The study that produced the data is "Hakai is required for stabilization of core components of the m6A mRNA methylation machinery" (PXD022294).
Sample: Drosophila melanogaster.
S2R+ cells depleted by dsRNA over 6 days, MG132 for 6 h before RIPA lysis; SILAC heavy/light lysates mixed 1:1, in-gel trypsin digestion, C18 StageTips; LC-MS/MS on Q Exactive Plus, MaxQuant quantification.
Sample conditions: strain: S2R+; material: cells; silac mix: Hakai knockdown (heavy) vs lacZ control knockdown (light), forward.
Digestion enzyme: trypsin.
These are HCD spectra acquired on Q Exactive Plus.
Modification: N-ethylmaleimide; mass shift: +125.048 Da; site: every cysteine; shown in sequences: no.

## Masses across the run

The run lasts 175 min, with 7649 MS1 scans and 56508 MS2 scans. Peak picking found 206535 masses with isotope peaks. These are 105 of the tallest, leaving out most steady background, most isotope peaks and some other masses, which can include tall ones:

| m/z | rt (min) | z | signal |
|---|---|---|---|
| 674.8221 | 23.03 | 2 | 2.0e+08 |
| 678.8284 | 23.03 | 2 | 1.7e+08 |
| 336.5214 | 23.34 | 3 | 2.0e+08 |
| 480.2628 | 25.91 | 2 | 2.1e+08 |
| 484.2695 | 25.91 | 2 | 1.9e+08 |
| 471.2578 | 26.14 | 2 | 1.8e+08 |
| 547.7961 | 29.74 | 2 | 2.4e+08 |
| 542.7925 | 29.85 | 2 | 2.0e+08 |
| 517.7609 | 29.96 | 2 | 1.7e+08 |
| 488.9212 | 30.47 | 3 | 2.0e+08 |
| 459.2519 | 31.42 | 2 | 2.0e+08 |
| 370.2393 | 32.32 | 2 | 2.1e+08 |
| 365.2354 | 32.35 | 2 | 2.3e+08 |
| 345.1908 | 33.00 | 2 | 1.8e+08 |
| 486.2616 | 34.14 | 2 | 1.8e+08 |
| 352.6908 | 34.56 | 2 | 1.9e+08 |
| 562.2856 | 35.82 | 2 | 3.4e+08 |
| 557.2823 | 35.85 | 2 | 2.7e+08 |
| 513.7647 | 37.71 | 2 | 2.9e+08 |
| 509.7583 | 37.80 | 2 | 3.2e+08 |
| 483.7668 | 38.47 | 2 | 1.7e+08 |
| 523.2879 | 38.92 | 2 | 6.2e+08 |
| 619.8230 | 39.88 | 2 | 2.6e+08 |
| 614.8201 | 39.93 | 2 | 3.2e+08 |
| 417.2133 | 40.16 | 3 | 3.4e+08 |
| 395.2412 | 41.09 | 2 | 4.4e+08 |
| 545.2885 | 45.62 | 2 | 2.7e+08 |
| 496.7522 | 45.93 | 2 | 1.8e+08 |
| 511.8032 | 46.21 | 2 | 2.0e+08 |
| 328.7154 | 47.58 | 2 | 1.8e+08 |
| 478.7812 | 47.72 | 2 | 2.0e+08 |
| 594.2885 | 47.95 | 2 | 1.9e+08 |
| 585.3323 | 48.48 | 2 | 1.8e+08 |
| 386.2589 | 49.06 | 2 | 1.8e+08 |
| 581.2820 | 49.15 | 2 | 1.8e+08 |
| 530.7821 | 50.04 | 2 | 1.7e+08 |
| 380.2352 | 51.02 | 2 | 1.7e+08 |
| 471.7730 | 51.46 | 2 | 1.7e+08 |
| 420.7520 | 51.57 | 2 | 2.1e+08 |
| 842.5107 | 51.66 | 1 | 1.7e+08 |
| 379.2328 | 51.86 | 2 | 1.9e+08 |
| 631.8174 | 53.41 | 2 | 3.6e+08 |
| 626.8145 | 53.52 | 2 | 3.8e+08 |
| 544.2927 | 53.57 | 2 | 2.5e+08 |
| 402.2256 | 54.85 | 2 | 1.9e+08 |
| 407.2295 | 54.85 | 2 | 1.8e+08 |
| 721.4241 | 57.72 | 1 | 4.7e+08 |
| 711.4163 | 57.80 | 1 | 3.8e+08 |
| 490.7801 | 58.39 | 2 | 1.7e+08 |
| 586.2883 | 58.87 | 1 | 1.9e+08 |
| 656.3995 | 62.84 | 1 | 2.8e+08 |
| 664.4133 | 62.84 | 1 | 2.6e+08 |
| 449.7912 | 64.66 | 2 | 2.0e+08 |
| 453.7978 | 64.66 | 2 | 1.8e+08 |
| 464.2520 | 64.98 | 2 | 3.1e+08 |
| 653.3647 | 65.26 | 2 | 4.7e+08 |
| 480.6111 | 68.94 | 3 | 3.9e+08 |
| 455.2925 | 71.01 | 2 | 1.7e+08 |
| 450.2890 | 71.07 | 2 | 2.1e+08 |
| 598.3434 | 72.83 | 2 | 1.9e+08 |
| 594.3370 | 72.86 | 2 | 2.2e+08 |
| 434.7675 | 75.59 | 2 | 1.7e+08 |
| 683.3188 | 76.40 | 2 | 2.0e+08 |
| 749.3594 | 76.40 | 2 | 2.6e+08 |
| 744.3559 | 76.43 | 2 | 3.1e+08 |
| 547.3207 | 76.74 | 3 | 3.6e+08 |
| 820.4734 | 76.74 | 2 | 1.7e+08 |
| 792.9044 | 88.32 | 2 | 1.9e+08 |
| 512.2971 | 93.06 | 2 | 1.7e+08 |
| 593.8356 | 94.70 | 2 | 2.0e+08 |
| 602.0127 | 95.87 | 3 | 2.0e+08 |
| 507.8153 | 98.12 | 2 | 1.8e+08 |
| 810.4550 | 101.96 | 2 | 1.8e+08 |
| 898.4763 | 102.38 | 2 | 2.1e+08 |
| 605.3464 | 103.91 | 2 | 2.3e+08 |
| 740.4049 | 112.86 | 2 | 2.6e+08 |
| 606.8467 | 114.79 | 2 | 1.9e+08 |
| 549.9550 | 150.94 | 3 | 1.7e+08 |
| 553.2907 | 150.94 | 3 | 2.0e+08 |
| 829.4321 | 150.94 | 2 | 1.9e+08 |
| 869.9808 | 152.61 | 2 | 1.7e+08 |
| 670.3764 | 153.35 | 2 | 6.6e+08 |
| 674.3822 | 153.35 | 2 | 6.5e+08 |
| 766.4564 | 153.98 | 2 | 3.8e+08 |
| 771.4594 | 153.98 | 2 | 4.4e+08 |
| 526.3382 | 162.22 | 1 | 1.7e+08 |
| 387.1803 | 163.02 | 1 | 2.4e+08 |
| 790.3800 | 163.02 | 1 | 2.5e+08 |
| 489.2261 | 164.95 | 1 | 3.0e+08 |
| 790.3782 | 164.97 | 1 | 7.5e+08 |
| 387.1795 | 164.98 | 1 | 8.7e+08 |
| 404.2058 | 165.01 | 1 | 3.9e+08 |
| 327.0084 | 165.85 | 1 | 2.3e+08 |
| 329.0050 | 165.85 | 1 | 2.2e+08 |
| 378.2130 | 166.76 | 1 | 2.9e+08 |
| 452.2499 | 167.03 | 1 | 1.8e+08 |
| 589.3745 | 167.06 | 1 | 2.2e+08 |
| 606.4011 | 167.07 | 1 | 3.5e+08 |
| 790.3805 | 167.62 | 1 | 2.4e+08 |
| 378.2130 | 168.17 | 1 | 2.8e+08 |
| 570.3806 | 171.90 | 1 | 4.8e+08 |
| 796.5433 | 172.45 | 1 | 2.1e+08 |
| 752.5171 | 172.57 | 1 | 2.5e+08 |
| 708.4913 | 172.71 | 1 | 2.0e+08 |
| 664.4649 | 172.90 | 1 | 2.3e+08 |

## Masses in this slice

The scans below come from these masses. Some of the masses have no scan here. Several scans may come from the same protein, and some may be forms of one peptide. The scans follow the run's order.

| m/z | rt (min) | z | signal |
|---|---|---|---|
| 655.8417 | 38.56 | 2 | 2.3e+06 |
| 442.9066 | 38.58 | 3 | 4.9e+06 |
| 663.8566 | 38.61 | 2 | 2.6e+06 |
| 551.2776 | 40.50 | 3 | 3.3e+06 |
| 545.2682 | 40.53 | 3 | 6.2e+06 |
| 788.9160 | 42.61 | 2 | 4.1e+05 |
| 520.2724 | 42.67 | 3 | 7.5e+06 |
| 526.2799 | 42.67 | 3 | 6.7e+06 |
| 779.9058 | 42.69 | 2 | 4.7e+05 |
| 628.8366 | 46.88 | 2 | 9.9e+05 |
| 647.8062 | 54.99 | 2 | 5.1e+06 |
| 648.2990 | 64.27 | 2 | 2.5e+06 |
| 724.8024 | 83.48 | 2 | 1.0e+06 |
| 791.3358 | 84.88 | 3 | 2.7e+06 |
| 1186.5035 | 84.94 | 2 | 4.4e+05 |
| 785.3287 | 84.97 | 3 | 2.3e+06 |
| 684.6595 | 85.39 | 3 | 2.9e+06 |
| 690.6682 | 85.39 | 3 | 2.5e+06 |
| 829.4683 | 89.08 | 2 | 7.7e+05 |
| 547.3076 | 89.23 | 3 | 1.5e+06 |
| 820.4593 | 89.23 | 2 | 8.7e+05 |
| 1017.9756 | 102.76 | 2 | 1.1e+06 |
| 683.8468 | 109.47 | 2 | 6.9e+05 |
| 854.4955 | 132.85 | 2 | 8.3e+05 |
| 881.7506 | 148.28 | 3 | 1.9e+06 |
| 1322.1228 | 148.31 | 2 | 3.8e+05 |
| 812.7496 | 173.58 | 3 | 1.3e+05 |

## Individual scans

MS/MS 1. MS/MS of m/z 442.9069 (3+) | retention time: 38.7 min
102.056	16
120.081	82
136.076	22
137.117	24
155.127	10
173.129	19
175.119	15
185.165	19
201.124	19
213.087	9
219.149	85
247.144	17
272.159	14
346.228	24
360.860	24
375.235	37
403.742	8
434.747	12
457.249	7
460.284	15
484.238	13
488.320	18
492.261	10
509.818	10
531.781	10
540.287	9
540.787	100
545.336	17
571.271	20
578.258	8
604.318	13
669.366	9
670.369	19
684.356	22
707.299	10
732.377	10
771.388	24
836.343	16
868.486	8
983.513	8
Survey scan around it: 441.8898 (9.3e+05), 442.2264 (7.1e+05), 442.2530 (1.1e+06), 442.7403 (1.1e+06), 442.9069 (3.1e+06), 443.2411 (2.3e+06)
Candidate peptides:
1) FVPDK(+8)QFSGASK(+8) | very strong, 99%
Fragment annotation: imm. F at 120.081 | y1-H2O at 137.117 | y1 at 155.127 | int(PD) at 213.087 | a2 at 219.149 | b2 at 247.144 | y10³⁺ at 360.860 | y8²⁺ at 434.747 | y5 at 457.249 | y9²⁺ at 492.261 | y10-H2O²⁺ at 531.781 | y10²⁺ at 540.787 | y6 at 604.318 | y7 at 732.377 | y8 at 868.486 | y9 at 983.513

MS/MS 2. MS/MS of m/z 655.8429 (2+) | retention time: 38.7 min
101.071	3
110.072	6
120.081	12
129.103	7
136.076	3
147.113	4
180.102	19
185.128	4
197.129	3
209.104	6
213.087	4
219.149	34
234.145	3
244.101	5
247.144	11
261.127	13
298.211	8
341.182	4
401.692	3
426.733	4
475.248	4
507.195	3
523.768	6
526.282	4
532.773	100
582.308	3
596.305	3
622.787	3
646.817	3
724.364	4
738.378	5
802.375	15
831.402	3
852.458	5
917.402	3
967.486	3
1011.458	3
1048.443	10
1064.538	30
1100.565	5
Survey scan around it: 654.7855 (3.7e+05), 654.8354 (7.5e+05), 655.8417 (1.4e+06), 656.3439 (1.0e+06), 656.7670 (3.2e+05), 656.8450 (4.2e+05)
Against scan 1, this peptide measures about 16.03 Da lighter. Shared peaks include scan 1's b2. Shifted by that mass, divided by the ion's charge: that scan's y8 to 852.458, y8²⁺ to 426.733, y9 to 967.486, y10²⁺ to 532.773.
Candidate peptides:
1) FVPDKQFSGASK | very strong, 99%
Fragment annotation: imm. Q at 101.071 | imm. F at 120.081 | y1-H2O at 129.103 | y1 at 147.113 | int(VP) at 197.129 | int(PD) at 213.087 | a2 at 219.149 | y2 at 234.145 | b2 at 247.144 | int(PDK) at 341.182 | y8²⁺ at 426.733 | b8²⁺ at 475.248 | y10-H2O²⁺ at 523.768 | y10²⁺ at 532.773 | y11²⁺ at 582.308 | y6 at 596.305 | y7 at 724.364 | y8 at 852.458 | y9 at 967.486 | y10 at 1064.538

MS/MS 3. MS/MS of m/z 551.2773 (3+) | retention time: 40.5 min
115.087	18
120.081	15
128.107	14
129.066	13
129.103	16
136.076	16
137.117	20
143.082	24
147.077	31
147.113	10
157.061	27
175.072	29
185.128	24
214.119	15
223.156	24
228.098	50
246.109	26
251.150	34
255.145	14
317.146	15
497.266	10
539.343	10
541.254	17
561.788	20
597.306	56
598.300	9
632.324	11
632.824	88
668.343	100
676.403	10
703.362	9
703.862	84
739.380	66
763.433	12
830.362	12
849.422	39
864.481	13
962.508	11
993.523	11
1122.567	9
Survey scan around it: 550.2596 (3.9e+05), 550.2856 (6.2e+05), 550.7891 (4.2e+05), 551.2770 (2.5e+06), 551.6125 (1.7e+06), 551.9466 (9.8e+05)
Candidate peptides:
1) SSAAAAAEETSHAFK(+8)R(+10) | very strong, 99%
Fragment annotation: int(AA-CO) at 115.087 | imm. F at 120.081 | int(AA) at 143.082 | a2 at 147.077 | b2-H2O at 157.061 | b2 at 175.072 | y1 at 185.128 | int(AAA) at 214.119 | b3-H2O at 228.098 | b3 at 246.109 | b4 at 317.146 | y8²⁺ at 497.266 | y4 at 539.343 | y9²⁺ at 561.788 | y10²⁺ at 597.306 | y11²⁺ at 632.824 | y12²⁺ at 668.343 | y5 at 676.403 | y13²⁺ at 703.862 | y14²⁺ at 739.380 | y6 at 763.433 | y7 at 864.481 | y8 at 993.523 | y9 at 1122.567

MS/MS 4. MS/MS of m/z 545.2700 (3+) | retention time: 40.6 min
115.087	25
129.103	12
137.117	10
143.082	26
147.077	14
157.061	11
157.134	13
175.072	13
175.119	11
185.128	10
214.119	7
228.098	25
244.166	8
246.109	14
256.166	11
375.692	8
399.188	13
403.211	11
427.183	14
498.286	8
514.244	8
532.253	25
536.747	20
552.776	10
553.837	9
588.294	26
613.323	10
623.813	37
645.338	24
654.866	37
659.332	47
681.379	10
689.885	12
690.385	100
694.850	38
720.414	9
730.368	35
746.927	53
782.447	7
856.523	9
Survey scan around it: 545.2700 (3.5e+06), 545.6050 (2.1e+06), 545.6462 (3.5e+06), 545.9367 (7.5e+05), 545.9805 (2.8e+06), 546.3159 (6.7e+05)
Compared with scan 3, this peptide measures about 18.02 Da lighter. Recurring here: that scan's b2 and b3. Moved by the same mass, divided by the ion's charge: scan 3's y9²⁺ to 552.776, y10²⁺ to 588.294, y11²⁺ to 623.813, y12²⁺ to 659.332, y13²⁺ to 694.850.
Candidate peptides:
1) SSAAAAAEETSHAFKR | strong, 90%
Fragment annotation: a2 at 147.077 | b2-H2O at 157.061 | b2 at 175.072 | y1 at 175.119 | int(AAA) at 214.119 | b3-H2O at 228.098 | b3 at 246.109 | y9²⁺ at 552.776 | y10²⁺ at 588.294 | y11²⁺ at 623.813 | y12²⁺ at 659.332 | y13²⁺ at 694.850 | y14²⁺ at 730.368

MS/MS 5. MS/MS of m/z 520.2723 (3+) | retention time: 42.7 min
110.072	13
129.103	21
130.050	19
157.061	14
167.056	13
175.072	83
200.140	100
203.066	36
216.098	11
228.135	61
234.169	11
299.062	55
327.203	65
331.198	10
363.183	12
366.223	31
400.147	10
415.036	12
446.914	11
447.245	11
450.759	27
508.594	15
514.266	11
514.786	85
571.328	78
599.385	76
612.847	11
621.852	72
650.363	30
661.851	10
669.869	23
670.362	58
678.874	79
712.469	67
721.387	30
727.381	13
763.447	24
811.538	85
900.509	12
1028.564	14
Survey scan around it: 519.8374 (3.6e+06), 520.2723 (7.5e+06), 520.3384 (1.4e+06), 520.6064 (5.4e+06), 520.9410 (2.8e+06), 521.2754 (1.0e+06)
Candidate peptides:
1) DSNTLGAHIYRPSK | very strong, 99%
Fragment annotation: imm. H at 110.072 | y1-H2O at 129.103 | a2 at 175.072 | b2 at 203.066 | int(NT) at 216.098 | y3 at 331.198 | b4-H2O at 400.147 | y7²⁺ at 450.759 | precursor-H2O³⁺ at 514.266 | y9²⁺ at 514.786 | y10²⁺ at 571.328 | y11-H2O²⁺ at 612.847 | y11²⁺ at 621.852 | y5 at 650.363 | y12-H2O²⁺ at 669.869 | y12-NH3²⁺ at 670.362 | y12²⁺ at 678.874 | y6 at 763.447 | y7 at 900.509 | y9 at 1028.564

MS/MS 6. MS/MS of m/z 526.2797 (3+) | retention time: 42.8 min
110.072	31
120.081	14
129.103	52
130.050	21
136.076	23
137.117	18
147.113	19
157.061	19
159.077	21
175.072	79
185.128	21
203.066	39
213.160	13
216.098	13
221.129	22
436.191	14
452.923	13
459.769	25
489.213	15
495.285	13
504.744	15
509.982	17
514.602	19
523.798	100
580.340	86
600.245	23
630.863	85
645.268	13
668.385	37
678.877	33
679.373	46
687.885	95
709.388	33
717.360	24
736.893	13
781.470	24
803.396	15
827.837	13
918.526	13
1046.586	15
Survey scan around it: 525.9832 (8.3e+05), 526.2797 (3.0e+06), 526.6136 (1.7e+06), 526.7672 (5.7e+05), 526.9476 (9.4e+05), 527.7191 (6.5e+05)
Against scan 5, this peptide measures about 18.02 Da heavier. The peaks in common include scan 5's b2. Shifted by that mass, divided by the ion's charge: scan 5's y5 to 668.385, y6 to 781.470, y7 to 918.526, y7²⁺ to 459.769, y9 to 1046.586.
Candidate peptides:
1) DSNTLGAHIYR(+10)PSK(+8) | very strong, 99%
Fragment annotation: imm. H at 110.072 | imm. Y at 136.076 | y1-H2O at 137.117 | a2 at 175.072 | b2 at 203.066 | int(NT) at 216.098 | y7²⁺ at 459.769 | y8²⁺ at 495.285 | y9²⁺ at 523.798 | y10²⁺ at 580.340 | y11²⁺ at 630.863 | y5 at 668.385 | y12-H2O²⁺ at 678.877 | y12-NH3²⁺ at 679.373 | y12²⁺ at 687.885 | y6 at 781.470 | y7 at 918.526 | y9 at 1046.586

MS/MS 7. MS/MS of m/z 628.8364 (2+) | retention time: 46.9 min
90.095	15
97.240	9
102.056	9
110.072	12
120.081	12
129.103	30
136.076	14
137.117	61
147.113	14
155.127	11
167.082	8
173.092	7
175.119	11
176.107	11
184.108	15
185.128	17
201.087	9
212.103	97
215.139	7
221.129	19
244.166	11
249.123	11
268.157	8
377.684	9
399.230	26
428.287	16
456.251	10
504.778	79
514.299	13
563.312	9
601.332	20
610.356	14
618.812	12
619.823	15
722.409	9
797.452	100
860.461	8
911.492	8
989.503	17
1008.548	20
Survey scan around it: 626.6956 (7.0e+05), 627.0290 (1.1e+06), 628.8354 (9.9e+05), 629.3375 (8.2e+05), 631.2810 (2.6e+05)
Candidate peptides:
1) FTPNPVSPAAQK | very strong, 99%
Fragment annotation: imm. F at 120.081 | y1-H2O at 129.103 | y1 at 147.113 | int(PN-CO) at 184.108 | int(PN) at 212.103 | a2 at 221.129 | b2 at 249.123 | y8²⁺ at 399.230 | y9²⁺ at 456.251 | y10²⁺ at 504.778 | y5 at 514.299 | y6 at 601.332 | y8 at 797.452 | y9 at 911.492 | y10 at 1008.548

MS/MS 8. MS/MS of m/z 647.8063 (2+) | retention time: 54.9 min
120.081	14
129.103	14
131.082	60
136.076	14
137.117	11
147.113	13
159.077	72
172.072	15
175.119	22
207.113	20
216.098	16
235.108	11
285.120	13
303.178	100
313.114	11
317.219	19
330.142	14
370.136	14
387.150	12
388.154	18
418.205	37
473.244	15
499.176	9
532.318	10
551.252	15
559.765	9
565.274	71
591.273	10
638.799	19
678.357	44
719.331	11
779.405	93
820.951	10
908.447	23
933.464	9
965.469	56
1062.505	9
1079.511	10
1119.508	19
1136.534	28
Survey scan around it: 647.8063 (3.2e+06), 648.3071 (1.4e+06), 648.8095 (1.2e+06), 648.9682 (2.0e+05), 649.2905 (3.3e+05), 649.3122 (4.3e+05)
Candidate peptides:
1) SAGNGETLFDQR | very strong, 99%
Fragment annotation: imm. F at 120.081 | a2 at 131.082 | b2 at 159.077 | int(GN) at 172.072 | y1 at 175.119 | b3 at 216.098 | y2 at 303.178 | b4-NH3 at 313.114 | b4 at 330.142 | b5-NH3 at 370.136 | y3 at 418.205 | b6-NH3 at 499.176 | y10-H2O²⁺ at 559.765 | y4 at 565.274 | precursor-H2O²⁺ at 638.799 | y5 at 678.357 | y6 at 779.405 | y7 at 908.447 | y8 at 965.469 | y9 at 1079.511 | y10-NH3 at 1119.508 | y10 at 1136.534

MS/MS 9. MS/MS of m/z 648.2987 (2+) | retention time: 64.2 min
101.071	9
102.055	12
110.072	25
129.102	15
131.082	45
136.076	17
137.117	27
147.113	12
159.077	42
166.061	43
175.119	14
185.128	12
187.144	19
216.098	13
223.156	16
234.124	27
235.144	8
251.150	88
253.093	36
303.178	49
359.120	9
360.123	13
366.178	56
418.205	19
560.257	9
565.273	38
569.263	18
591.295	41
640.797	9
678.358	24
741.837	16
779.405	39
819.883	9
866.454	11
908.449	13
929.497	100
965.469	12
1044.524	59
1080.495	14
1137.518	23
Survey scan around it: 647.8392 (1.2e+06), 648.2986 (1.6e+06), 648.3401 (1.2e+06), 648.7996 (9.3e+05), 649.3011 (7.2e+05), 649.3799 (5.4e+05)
Against scan 8, the neutral mass is about 0.98 Da heavier. Recurring here: that scan's y1, y2, y3, y4, y5, y6, y7 and y8. Shifted by that mass: that scan's y9 to 1080.495, y10 to 1137.518.
Candidate peptides:
1) SAGN(deam)GETLFDQR | very strong, 99%
Fragment annotation: imm. Q at 101.071 | imm. E at 102.055 | a2 at 131.082 | b2 at 159.077 | y1 at 175.119 | b3 at 216.098 | y2 at 303.178 | int(GN(deam)GE) at 359.120 | y3 at 418.205 | y10-H2O²⁺ at 560.257 | y4 at 565.273 | y10²⁺ at 569.263 | y5 at 678.358 | y6 at 779.405 | y7 at 908.449 | y8 at 965.469 | y9 at 1080.495 | y10 at 1137.518

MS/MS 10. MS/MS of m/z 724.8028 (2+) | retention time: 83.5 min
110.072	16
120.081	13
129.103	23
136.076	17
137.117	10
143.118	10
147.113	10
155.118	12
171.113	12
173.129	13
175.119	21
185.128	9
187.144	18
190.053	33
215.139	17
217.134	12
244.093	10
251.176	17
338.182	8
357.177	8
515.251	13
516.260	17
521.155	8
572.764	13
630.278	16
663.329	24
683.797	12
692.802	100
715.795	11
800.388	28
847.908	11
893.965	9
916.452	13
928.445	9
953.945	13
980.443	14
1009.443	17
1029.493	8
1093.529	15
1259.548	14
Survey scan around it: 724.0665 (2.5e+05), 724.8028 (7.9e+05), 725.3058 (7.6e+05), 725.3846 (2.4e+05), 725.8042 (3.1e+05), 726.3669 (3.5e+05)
Candidate peptides:
1) (ac)-M(ox)DDTQHFCLR | very strong, 99%
Fragment annotation: imm. H at 110.072 | imm. F at 120.081 | y1 at 175.119 | b1 at 190.053 | y7²⁺ at 515.251 | y3 at 516.260 | b4 at 521.155 | y8²⁺ at 572.764 | y9²⁺ at 630.278 | y4 at 663.329 | precursor-CH4SO²⁺ at 692.802 | precursor-H2O²⁺ at 715.795 | y5 at 800.388 | y6 at 928.445 | y7 at 1029.493 | y9 at 1259.548

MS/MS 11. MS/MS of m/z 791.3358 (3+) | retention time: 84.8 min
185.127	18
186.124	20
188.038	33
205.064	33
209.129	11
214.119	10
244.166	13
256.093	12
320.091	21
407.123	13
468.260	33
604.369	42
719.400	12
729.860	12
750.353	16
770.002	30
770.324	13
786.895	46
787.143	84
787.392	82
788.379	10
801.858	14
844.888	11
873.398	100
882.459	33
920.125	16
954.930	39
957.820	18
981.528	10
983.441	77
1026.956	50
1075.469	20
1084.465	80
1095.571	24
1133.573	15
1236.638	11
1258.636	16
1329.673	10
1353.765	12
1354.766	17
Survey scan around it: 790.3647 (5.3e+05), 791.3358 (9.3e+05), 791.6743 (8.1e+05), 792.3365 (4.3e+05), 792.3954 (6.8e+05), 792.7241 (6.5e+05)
Candidate peptides:
1) GM(ox)DSGYGDDEAYNVYDK(+8)PWR(+10) | very strong, 99%
Fragment annotation: y1 at 185.127 | int(NV-CO) at 186.124 | b2 at 205.064 | int(NV) at 214.119 | b3-CH4SO at 256.093 | b3 at 320.091 | b4 at 407.123 | y3 at 468.260 | y4 at 604.369 | y5 at 719.400 | y11²⁺ at 729.860 | precursor-CH4SO³⁺ at 770.002 | y13²⁺ at 844.888 | y14²⁺ at 873.398 | y6 at 882.459 | y15²⁺ at 954.930 | y7 at 981.528 | y16²⁺ at 983.441 | y17²⁺ at 1026.956 | y18-H2O²⁺ at 1075.469 | y18²⁺ at 1084.465 | y8 at 1095.571 | y9 at 1258.636 | y10 at 1329.673

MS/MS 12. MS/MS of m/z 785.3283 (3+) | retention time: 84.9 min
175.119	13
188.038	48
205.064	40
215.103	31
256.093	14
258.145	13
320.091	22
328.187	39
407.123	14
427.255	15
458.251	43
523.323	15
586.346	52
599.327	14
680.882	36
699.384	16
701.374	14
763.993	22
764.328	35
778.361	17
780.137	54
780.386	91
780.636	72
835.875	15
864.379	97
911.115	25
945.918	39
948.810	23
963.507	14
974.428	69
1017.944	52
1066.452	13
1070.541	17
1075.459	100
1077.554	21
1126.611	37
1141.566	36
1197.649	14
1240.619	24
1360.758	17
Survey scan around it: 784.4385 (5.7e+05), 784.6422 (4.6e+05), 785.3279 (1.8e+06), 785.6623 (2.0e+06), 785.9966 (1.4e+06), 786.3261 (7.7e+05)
Against scan 11, the neutral mass is about 18.02 Da lighter. Recurring here: that scan's b2, b3 and b4. Moved by the same mass: scan 11's y4 to 586.346, y5 to 701.374, y7 to 963.507, y8 to 1077.554, y9 to 1240.619.
Candidate peptides:
1) GM(ox)DSGYGDDEAYNVYDKPWR | very strong, 99%
Fragment annotation: y1 at 175.119 | b2 at 205.064 | b3-CH4SO at 256.093 | b3 at 320.091 | b4 at 407.123 | y3 at 458.251 | y4 at 586.346 | y5 at 701.374 | precursor-CH4SO³⁺ at 763.993 | precursor-CH4SO³⁺ iso1 at 764.328 | y12²⁺ at 778.361 | y13²⁺ at 835.875 | y14²⁺ at 864.379 | y15²⁺ at 945.918 | y7 at 963.507 | y16²⁺ at 974.428 | y17²⁺ at 1017.944 | y18-H2O²⁺ at 1066.452 | y18²⁺ at 1075.459 | y8 at 1077.554 | y9 at 1240.619

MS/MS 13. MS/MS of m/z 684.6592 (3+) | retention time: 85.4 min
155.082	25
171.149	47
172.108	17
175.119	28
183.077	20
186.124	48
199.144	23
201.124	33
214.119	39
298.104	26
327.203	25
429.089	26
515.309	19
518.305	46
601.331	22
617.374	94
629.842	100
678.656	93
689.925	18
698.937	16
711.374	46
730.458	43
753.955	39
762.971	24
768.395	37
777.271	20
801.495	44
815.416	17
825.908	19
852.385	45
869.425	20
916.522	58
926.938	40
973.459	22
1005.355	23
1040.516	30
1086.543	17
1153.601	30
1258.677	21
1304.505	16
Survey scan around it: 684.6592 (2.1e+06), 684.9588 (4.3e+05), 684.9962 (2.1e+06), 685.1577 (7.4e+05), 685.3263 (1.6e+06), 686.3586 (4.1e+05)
Candidate peptides:
1) QADSDNYGGDLDAIVNTKR | very strong, 99%
Fragment annotation: a2 at 172.108 | y1 at 175.119 | b2-NH3 at 183.077 | int(VN-CO) at 186.124 | int(VN) at 214.119 | b3-NH3 at 298.104 | int(IVN) at 327.203 | y9²⁺ at 515.309 | y4 at 518.305 | y11²⁺ at 601.331 | y5 at 617.374 | y12²⁺ at 629.842 | precursor-H2O³⁺ at 678.656 | y13²⁺ at 711.374 | y6 at 730.458 | y14²⁺ at 768.395 | b7-NH3 at 777.271 | y7 at 801.495 | y15²⁺ at 825.908 | y16²⁺ at 869.425 | y8 at 916.522 | y17²⁺ at 926.938 | b10-H2O at 1005.355 | y12 at 1258.677 | b13-H2O at 1304.505

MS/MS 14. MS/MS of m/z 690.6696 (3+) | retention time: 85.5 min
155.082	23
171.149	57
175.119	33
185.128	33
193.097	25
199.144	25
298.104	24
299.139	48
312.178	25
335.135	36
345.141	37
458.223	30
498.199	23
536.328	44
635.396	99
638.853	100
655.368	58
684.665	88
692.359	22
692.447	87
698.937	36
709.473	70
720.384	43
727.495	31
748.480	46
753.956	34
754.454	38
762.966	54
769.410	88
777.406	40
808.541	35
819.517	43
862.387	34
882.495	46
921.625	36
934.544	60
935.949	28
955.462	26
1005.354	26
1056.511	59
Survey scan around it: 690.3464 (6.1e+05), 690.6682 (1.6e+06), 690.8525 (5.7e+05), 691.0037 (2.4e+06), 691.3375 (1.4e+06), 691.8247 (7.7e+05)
Relative to scan 13, this peptide measures about 18.03 Da heavier. Moved by the same mass: scan 13's y4 to 536.328, y5 to 635.396, y6 to 748.480, y7 to 819.517, y8 to 934.544.
Candidate peptides:
1) QADSDNYGGDLDAIVNTK(+8)R(+10) | very strong, 99%
Fragment annotation: y1 at 185.128 | b3-NH3 at 298.104 | int(NYG) at 335.135 | y4 at 536.328 | y5 at 635.396 | y12²⁺ at 638.853 | precursor-H2O³⁺ at 684.665 | y13²⁺ at 720.384 | y6 at 748.480 | y14²⁺ at 777.406 | y7 at 819.517 | y8 at 934.544 | y17²⁺ at 935.949 | b10-H2O at 1005.354

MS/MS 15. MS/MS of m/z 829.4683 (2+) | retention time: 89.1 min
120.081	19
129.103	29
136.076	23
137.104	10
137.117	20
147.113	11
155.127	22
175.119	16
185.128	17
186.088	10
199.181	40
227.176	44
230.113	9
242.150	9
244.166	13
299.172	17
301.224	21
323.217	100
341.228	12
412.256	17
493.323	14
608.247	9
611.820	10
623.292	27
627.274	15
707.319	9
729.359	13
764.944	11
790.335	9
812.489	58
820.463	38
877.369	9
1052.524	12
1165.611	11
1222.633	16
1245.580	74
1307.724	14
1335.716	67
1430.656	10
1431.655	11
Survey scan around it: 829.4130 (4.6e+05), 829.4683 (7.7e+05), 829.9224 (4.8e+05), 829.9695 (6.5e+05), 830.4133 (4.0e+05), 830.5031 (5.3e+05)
Candidate peptides:
1) ER(+10)DISEQIALGLPAK(+8) | moderate, 80%
Fragment annotation: y1-H2O at 137.117 | y1 at 155.127 | int(ALG) at 242.150 | y3 at 323.217 | y5 at 493.323 | b11²⁺ at 611.820 | y14²⁺ at 764.944 | precursor-H2O²⁺ at 820.463 | b9 at 1052.524 | b10 at 1165.611 | b11 at 1222.633 | a12 at 1307.724 | b12 at 1335.716

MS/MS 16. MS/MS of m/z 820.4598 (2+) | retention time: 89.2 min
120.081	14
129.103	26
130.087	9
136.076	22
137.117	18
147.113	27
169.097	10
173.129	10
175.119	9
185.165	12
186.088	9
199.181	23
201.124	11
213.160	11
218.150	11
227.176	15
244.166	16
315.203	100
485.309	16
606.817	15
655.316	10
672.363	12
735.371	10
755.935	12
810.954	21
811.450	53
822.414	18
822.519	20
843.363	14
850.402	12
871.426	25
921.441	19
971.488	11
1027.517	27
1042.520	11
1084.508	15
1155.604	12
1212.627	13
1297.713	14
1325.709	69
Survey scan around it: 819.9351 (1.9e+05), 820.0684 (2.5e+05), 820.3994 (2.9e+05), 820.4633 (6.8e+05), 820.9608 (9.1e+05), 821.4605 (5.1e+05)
Candidate peptides:
1) ERDISEQIALGLPAK | very strong, 99%
Fragment annotation: y1-H2O at 129.103 | y1-NH3 at 130.087 | y1 at 147.113 | int(PA) at 169.097 | y2-NH3 at 201.124 | y2 at 218.150 | y3 at 315.203 | y5 at 485.309 | b11²⁺ at 606.817 | y14²⁺ at 755.935 | precursor-H2O²⁺ at 811.450 | b8 at 971.488 | b9 at 1042.520 | b10 at 1155.604 | b11 at 1212.627 | a12 at 1297.713 | b12 at 1325.709

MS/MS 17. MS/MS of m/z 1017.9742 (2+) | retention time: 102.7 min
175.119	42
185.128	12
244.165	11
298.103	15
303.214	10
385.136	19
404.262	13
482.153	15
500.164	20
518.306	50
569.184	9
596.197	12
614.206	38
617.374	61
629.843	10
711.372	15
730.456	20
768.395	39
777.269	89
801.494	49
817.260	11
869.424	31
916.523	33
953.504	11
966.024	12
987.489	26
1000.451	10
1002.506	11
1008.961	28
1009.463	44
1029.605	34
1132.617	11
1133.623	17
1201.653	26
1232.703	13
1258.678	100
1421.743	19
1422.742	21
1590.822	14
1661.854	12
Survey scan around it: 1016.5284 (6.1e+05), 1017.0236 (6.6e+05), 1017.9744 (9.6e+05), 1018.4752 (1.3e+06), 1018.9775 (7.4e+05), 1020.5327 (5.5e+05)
Compared with scan 13, this peptide measures about 17.02 Da lighter. Recurring here: scan 13's y6, y7, y8, y12, y12²⁺, y13²⁺, y14²⁺ and y16²⁺.
Candidate peptides:
1) (pyro)-QADSDNYGGDLDAIVNTKR | very strong, 99%
Fragment annotation: y1 at 175.119 | int(AI) at 185.128 | b3 at 298.103 | y2 at 303.214 | b4 at 385.136 | y3 at 404.262 | b5-H2O at 482.153 | b5 at 500.164 | y4 at 518.306 | b6-H2O at 596.197 | b6 at 614.206 | y5 at 617.374 | y12²⁺ at 629.843 | y13²⁺ at 711.372 | y6 at 730.456 | y14²⁺ at 768.395 | b7 at 777.269 | y7 at 801.494 | b8-NH3 at 817.260 | y16²⁺ at 869.424 | y8 at 916.523 | precursor-H2O²⁺ at 1008.961 | precursor-NH3²⁺ at 1009.463 | y9 at 1029.605 | y11 at 1201.653 | y12 at 1258.678 | y13 at 1421.743 | y13 iso1 at 1422.742

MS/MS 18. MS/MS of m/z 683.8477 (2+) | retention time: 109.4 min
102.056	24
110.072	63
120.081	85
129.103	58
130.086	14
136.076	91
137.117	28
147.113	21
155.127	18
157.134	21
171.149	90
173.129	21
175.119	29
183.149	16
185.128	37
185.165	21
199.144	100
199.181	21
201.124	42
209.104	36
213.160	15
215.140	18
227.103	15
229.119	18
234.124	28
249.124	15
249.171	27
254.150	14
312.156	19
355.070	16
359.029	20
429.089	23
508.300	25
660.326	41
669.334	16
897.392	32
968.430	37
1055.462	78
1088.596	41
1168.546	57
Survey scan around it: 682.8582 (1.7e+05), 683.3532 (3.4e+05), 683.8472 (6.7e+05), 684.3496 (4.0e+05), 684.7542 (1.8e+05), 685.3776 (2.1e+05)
Candidate peptides:
1) VVLSACSPYFR | very strong, 99%
Fragment annotation: imm. F at 120.081 | imm. Y at 136.076 | a2 at 171.149 | int(LS-CO) at 173.129 | y1 at 175.119 | int(VL-CO) at 185.165 | b2 at 199.144 | int(LS) at 201.124 | int(VL) at 213.160 | y5 at 669.334 | y6 at 897.392 | y7 at 968.430 | y8 at 1055.462 | y9 at 1168.546

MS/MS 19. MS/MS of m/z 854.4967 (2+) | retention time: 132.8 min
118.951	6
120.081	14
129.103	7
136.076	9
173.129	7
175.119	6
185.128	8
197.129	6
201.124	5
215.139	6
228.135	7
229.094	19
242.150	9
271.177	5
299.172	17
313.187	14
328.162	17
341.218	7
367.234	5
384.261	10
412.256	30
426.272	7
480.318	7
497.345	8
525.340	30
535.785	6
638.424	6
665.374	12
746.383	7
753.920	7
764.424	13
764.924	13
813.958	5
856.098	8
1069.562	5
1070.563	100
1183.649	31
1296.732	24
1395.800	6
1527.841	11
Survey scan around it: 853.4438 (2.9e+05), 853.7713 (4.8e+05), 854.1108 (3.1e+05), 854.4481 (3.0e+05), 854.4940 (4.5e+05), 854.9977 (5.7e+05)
Candidate peptides:
1) IAGAVILPNLGGIYNGR(+10) | strong, 90%
Fragment annotation: imm. Y at 136.076 | b2 at 185.128 | int(NL) at 228.135 | b3 at 242.150 | int(AGAV) at 299.172 | b4 at 313.187 | int(GAVI) at 341.218 | a5 at 384.261 | b5 at 412.256 | a6 at 497.345 | b6 at 525.340 | y10²⁺ at 535.785 | b7 at 638.424 | y7 at 746.383 | y15-NH3²⁺ at 753.920 | y10 at 1070.563 | y11 at 1183.649 | y12 at 1296.732 | y13 at 1395.800

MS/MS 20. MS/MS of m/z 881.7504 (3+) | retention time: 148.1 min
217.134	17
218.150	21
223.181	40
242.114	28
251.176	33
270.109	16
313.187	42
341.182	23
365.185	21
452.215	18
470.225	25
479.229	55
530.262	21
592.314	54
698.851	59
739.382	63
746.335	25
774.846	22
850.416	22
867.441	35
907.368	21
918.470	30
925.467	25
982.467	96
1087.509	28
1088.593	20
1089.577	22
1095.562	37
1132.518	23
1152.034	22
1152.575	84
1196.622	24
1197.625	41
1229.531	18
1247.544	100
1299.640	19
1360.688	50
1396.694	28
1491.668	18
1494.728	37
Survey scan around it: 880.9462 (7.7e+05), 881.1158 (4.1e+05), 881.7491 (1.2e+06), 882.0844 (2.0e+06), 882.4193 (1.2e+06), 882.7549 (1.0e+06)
Candidate peptides:
1) SGPVEFEKEEDPFGLDQFLNM(ox)AK | very strong, 99%
Fragment annotation: y2 at 218.150 | b3 at 242.114 | a4 at 313.187 | b4 at 341.182 | y3 at 365.185 | b5-H2O at 452.215 | b5 at 470.225 | y4 at 479.229 | int(PFGLD) at 530.262 | y5 at 592.314 | y12²⁺ at 698.851 | y6 at 739.382 | b7 at 746.335 | b14²⁺ at 774.846 | y7-NH3 at 850.416 | y7 at 867.441 | y8-CH4SO at 918.470 | y8 at 982.467 | y18²⁺ at 1087.509 | y9 at 1095.562 | b10 at 1132.518 | y19²⁺ at 1152.034 | y10 at 1152.575 | b11-H2O at 1229.531 | b11 at 1247.544 | y11 at 1299.640 | y12 at 1396.694 | b13 at 1491.668

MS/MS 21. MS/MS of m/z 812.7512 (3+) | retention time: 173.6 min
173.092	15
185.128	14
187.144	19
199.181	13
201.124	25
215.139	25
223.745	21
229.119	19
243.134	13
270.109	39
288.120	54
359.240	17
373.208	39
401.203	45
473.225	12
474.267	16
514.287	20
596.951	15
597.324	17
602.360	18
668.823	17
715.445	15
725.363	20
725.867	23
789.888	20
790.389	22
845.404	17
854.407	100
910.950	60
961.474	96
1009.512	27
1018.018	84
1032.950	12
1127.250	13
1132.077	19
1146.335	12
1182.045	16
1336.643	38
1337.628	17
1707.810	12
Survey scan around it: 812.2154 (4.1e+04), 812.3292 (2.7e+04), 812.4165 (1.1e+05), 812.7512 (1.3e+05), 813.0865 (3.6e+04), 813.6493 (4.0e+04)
Candidate peptides: unknown

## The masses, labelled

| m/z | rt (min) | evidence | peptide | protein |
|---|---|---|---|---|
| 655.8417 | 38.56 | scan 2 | FVPDKQFSGASK | Bx42 |
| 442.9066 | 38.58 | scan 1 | FVPDK(+8)QFSGASK(+8) | Bx42 |
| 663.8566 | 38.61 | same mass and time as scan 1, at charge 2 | FVPDK(+8)QFSGASK(+8) | Bx42 |
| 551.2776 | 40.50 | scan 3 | SSAAAAAEETSHAFK(+8)R(+10) | br |
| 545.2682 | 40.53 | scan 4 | SSAAAAAEETSHAFKR | br |
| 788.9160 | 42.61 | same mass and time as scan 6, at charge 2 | DSNTLGAHIYR(+10)PSK(+8) | Bx42 |
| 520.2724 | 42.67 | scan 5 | DSNTLGAHIYRPSK | Bx42 |
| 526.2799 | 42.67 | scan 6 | DSNTLGAHIYR(+10)PSK(+8) | Bx42 |
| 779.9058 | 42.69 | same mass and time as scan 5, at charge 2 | DSNTLGAHIYRPSK | Bx42 |
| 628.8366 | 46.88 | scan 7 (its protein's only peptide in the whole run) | FTPNPVSPAAQK | IP21477p (B8A3X7) (rests on one peptide) |
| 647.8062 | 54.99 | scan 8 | SAGNGETLFDQR | Bx42 |
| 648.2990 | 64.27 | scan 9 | SAGN(deam)GETLFDQR | Bx42 |
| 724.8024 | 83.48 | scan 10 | (ac)-M(ox)DDTQHFCLR | br |
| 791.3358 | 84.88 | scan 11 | GM(ox)DSGYGDDEAYNVYDK(+8)PWR(+10) | Bx42 |
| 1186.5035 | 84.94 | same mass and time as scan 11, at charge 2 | GM(ox)DSGYGDDEAYNVYDK(+8)PWR(+10) | Bx42 |
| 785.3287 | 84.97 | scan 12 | GM(ox)DSGYGDDEAYNVYDKPWR | Bx42 |
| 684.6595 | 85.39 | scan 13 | QADSDNYGGDLDAIVNTKR | Bx42 |
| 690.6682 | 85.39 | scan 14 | QADSDNYGGDLDAIVNTK(+8)R(+10) | Bx42 |
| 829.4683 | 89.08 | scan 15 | ER(+10)DISEQIALGLPAK(+8) (uncertain) | Bx42, if the peptide is right |
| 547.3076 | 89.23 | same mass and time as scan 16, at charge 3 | ERDISEQIALGLPAK | Bx42 |
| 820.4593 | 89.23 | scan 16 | ERDISEQIALGLPAK | Bx42 |
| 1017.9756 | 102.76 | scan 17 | (pyro)-QADSDNYGGDLDAIVNTKR | Bx42 |
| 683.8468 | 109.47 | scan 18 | VVLSACSPYFR | br (or a close relative) |
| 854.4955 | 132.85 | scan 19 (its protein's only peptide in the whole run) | IAGAVILPNLGGIYNGR(+10) | Tspo (rests on one peptide) |
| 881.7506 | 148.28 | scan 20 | SGPVEFEKEEDPFGLDQFLNM(ox)AK | Bx42 |
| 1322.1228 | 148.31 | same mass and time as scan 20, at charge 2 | SGPVEFEKEEDPFGLDQFLNM(ox)AK | Bx42 |
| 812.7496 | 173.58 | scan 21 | unassigned | - |

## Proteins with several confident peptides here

- Scans 1, 2, 5, 6, 8, 9, 11, 12, 13, 14, 16, 17 and 20: 7 peptides of Puff-specific protein Bx42 (Bx42, P39736). These scans cover residues 395-421, 428-492 and 500-522 of its 547 residues. Scan 15 may belong here too.
- Scans 3, 4, 10 and 18: 3 peptides of Broad-complex core protein isoforms 1/2/3/4/5 (br, Q01295). These scans cover residues 1-10, 48-58 and 201-216 of its 727 residues. 1 of the peptides could also come from a close relative.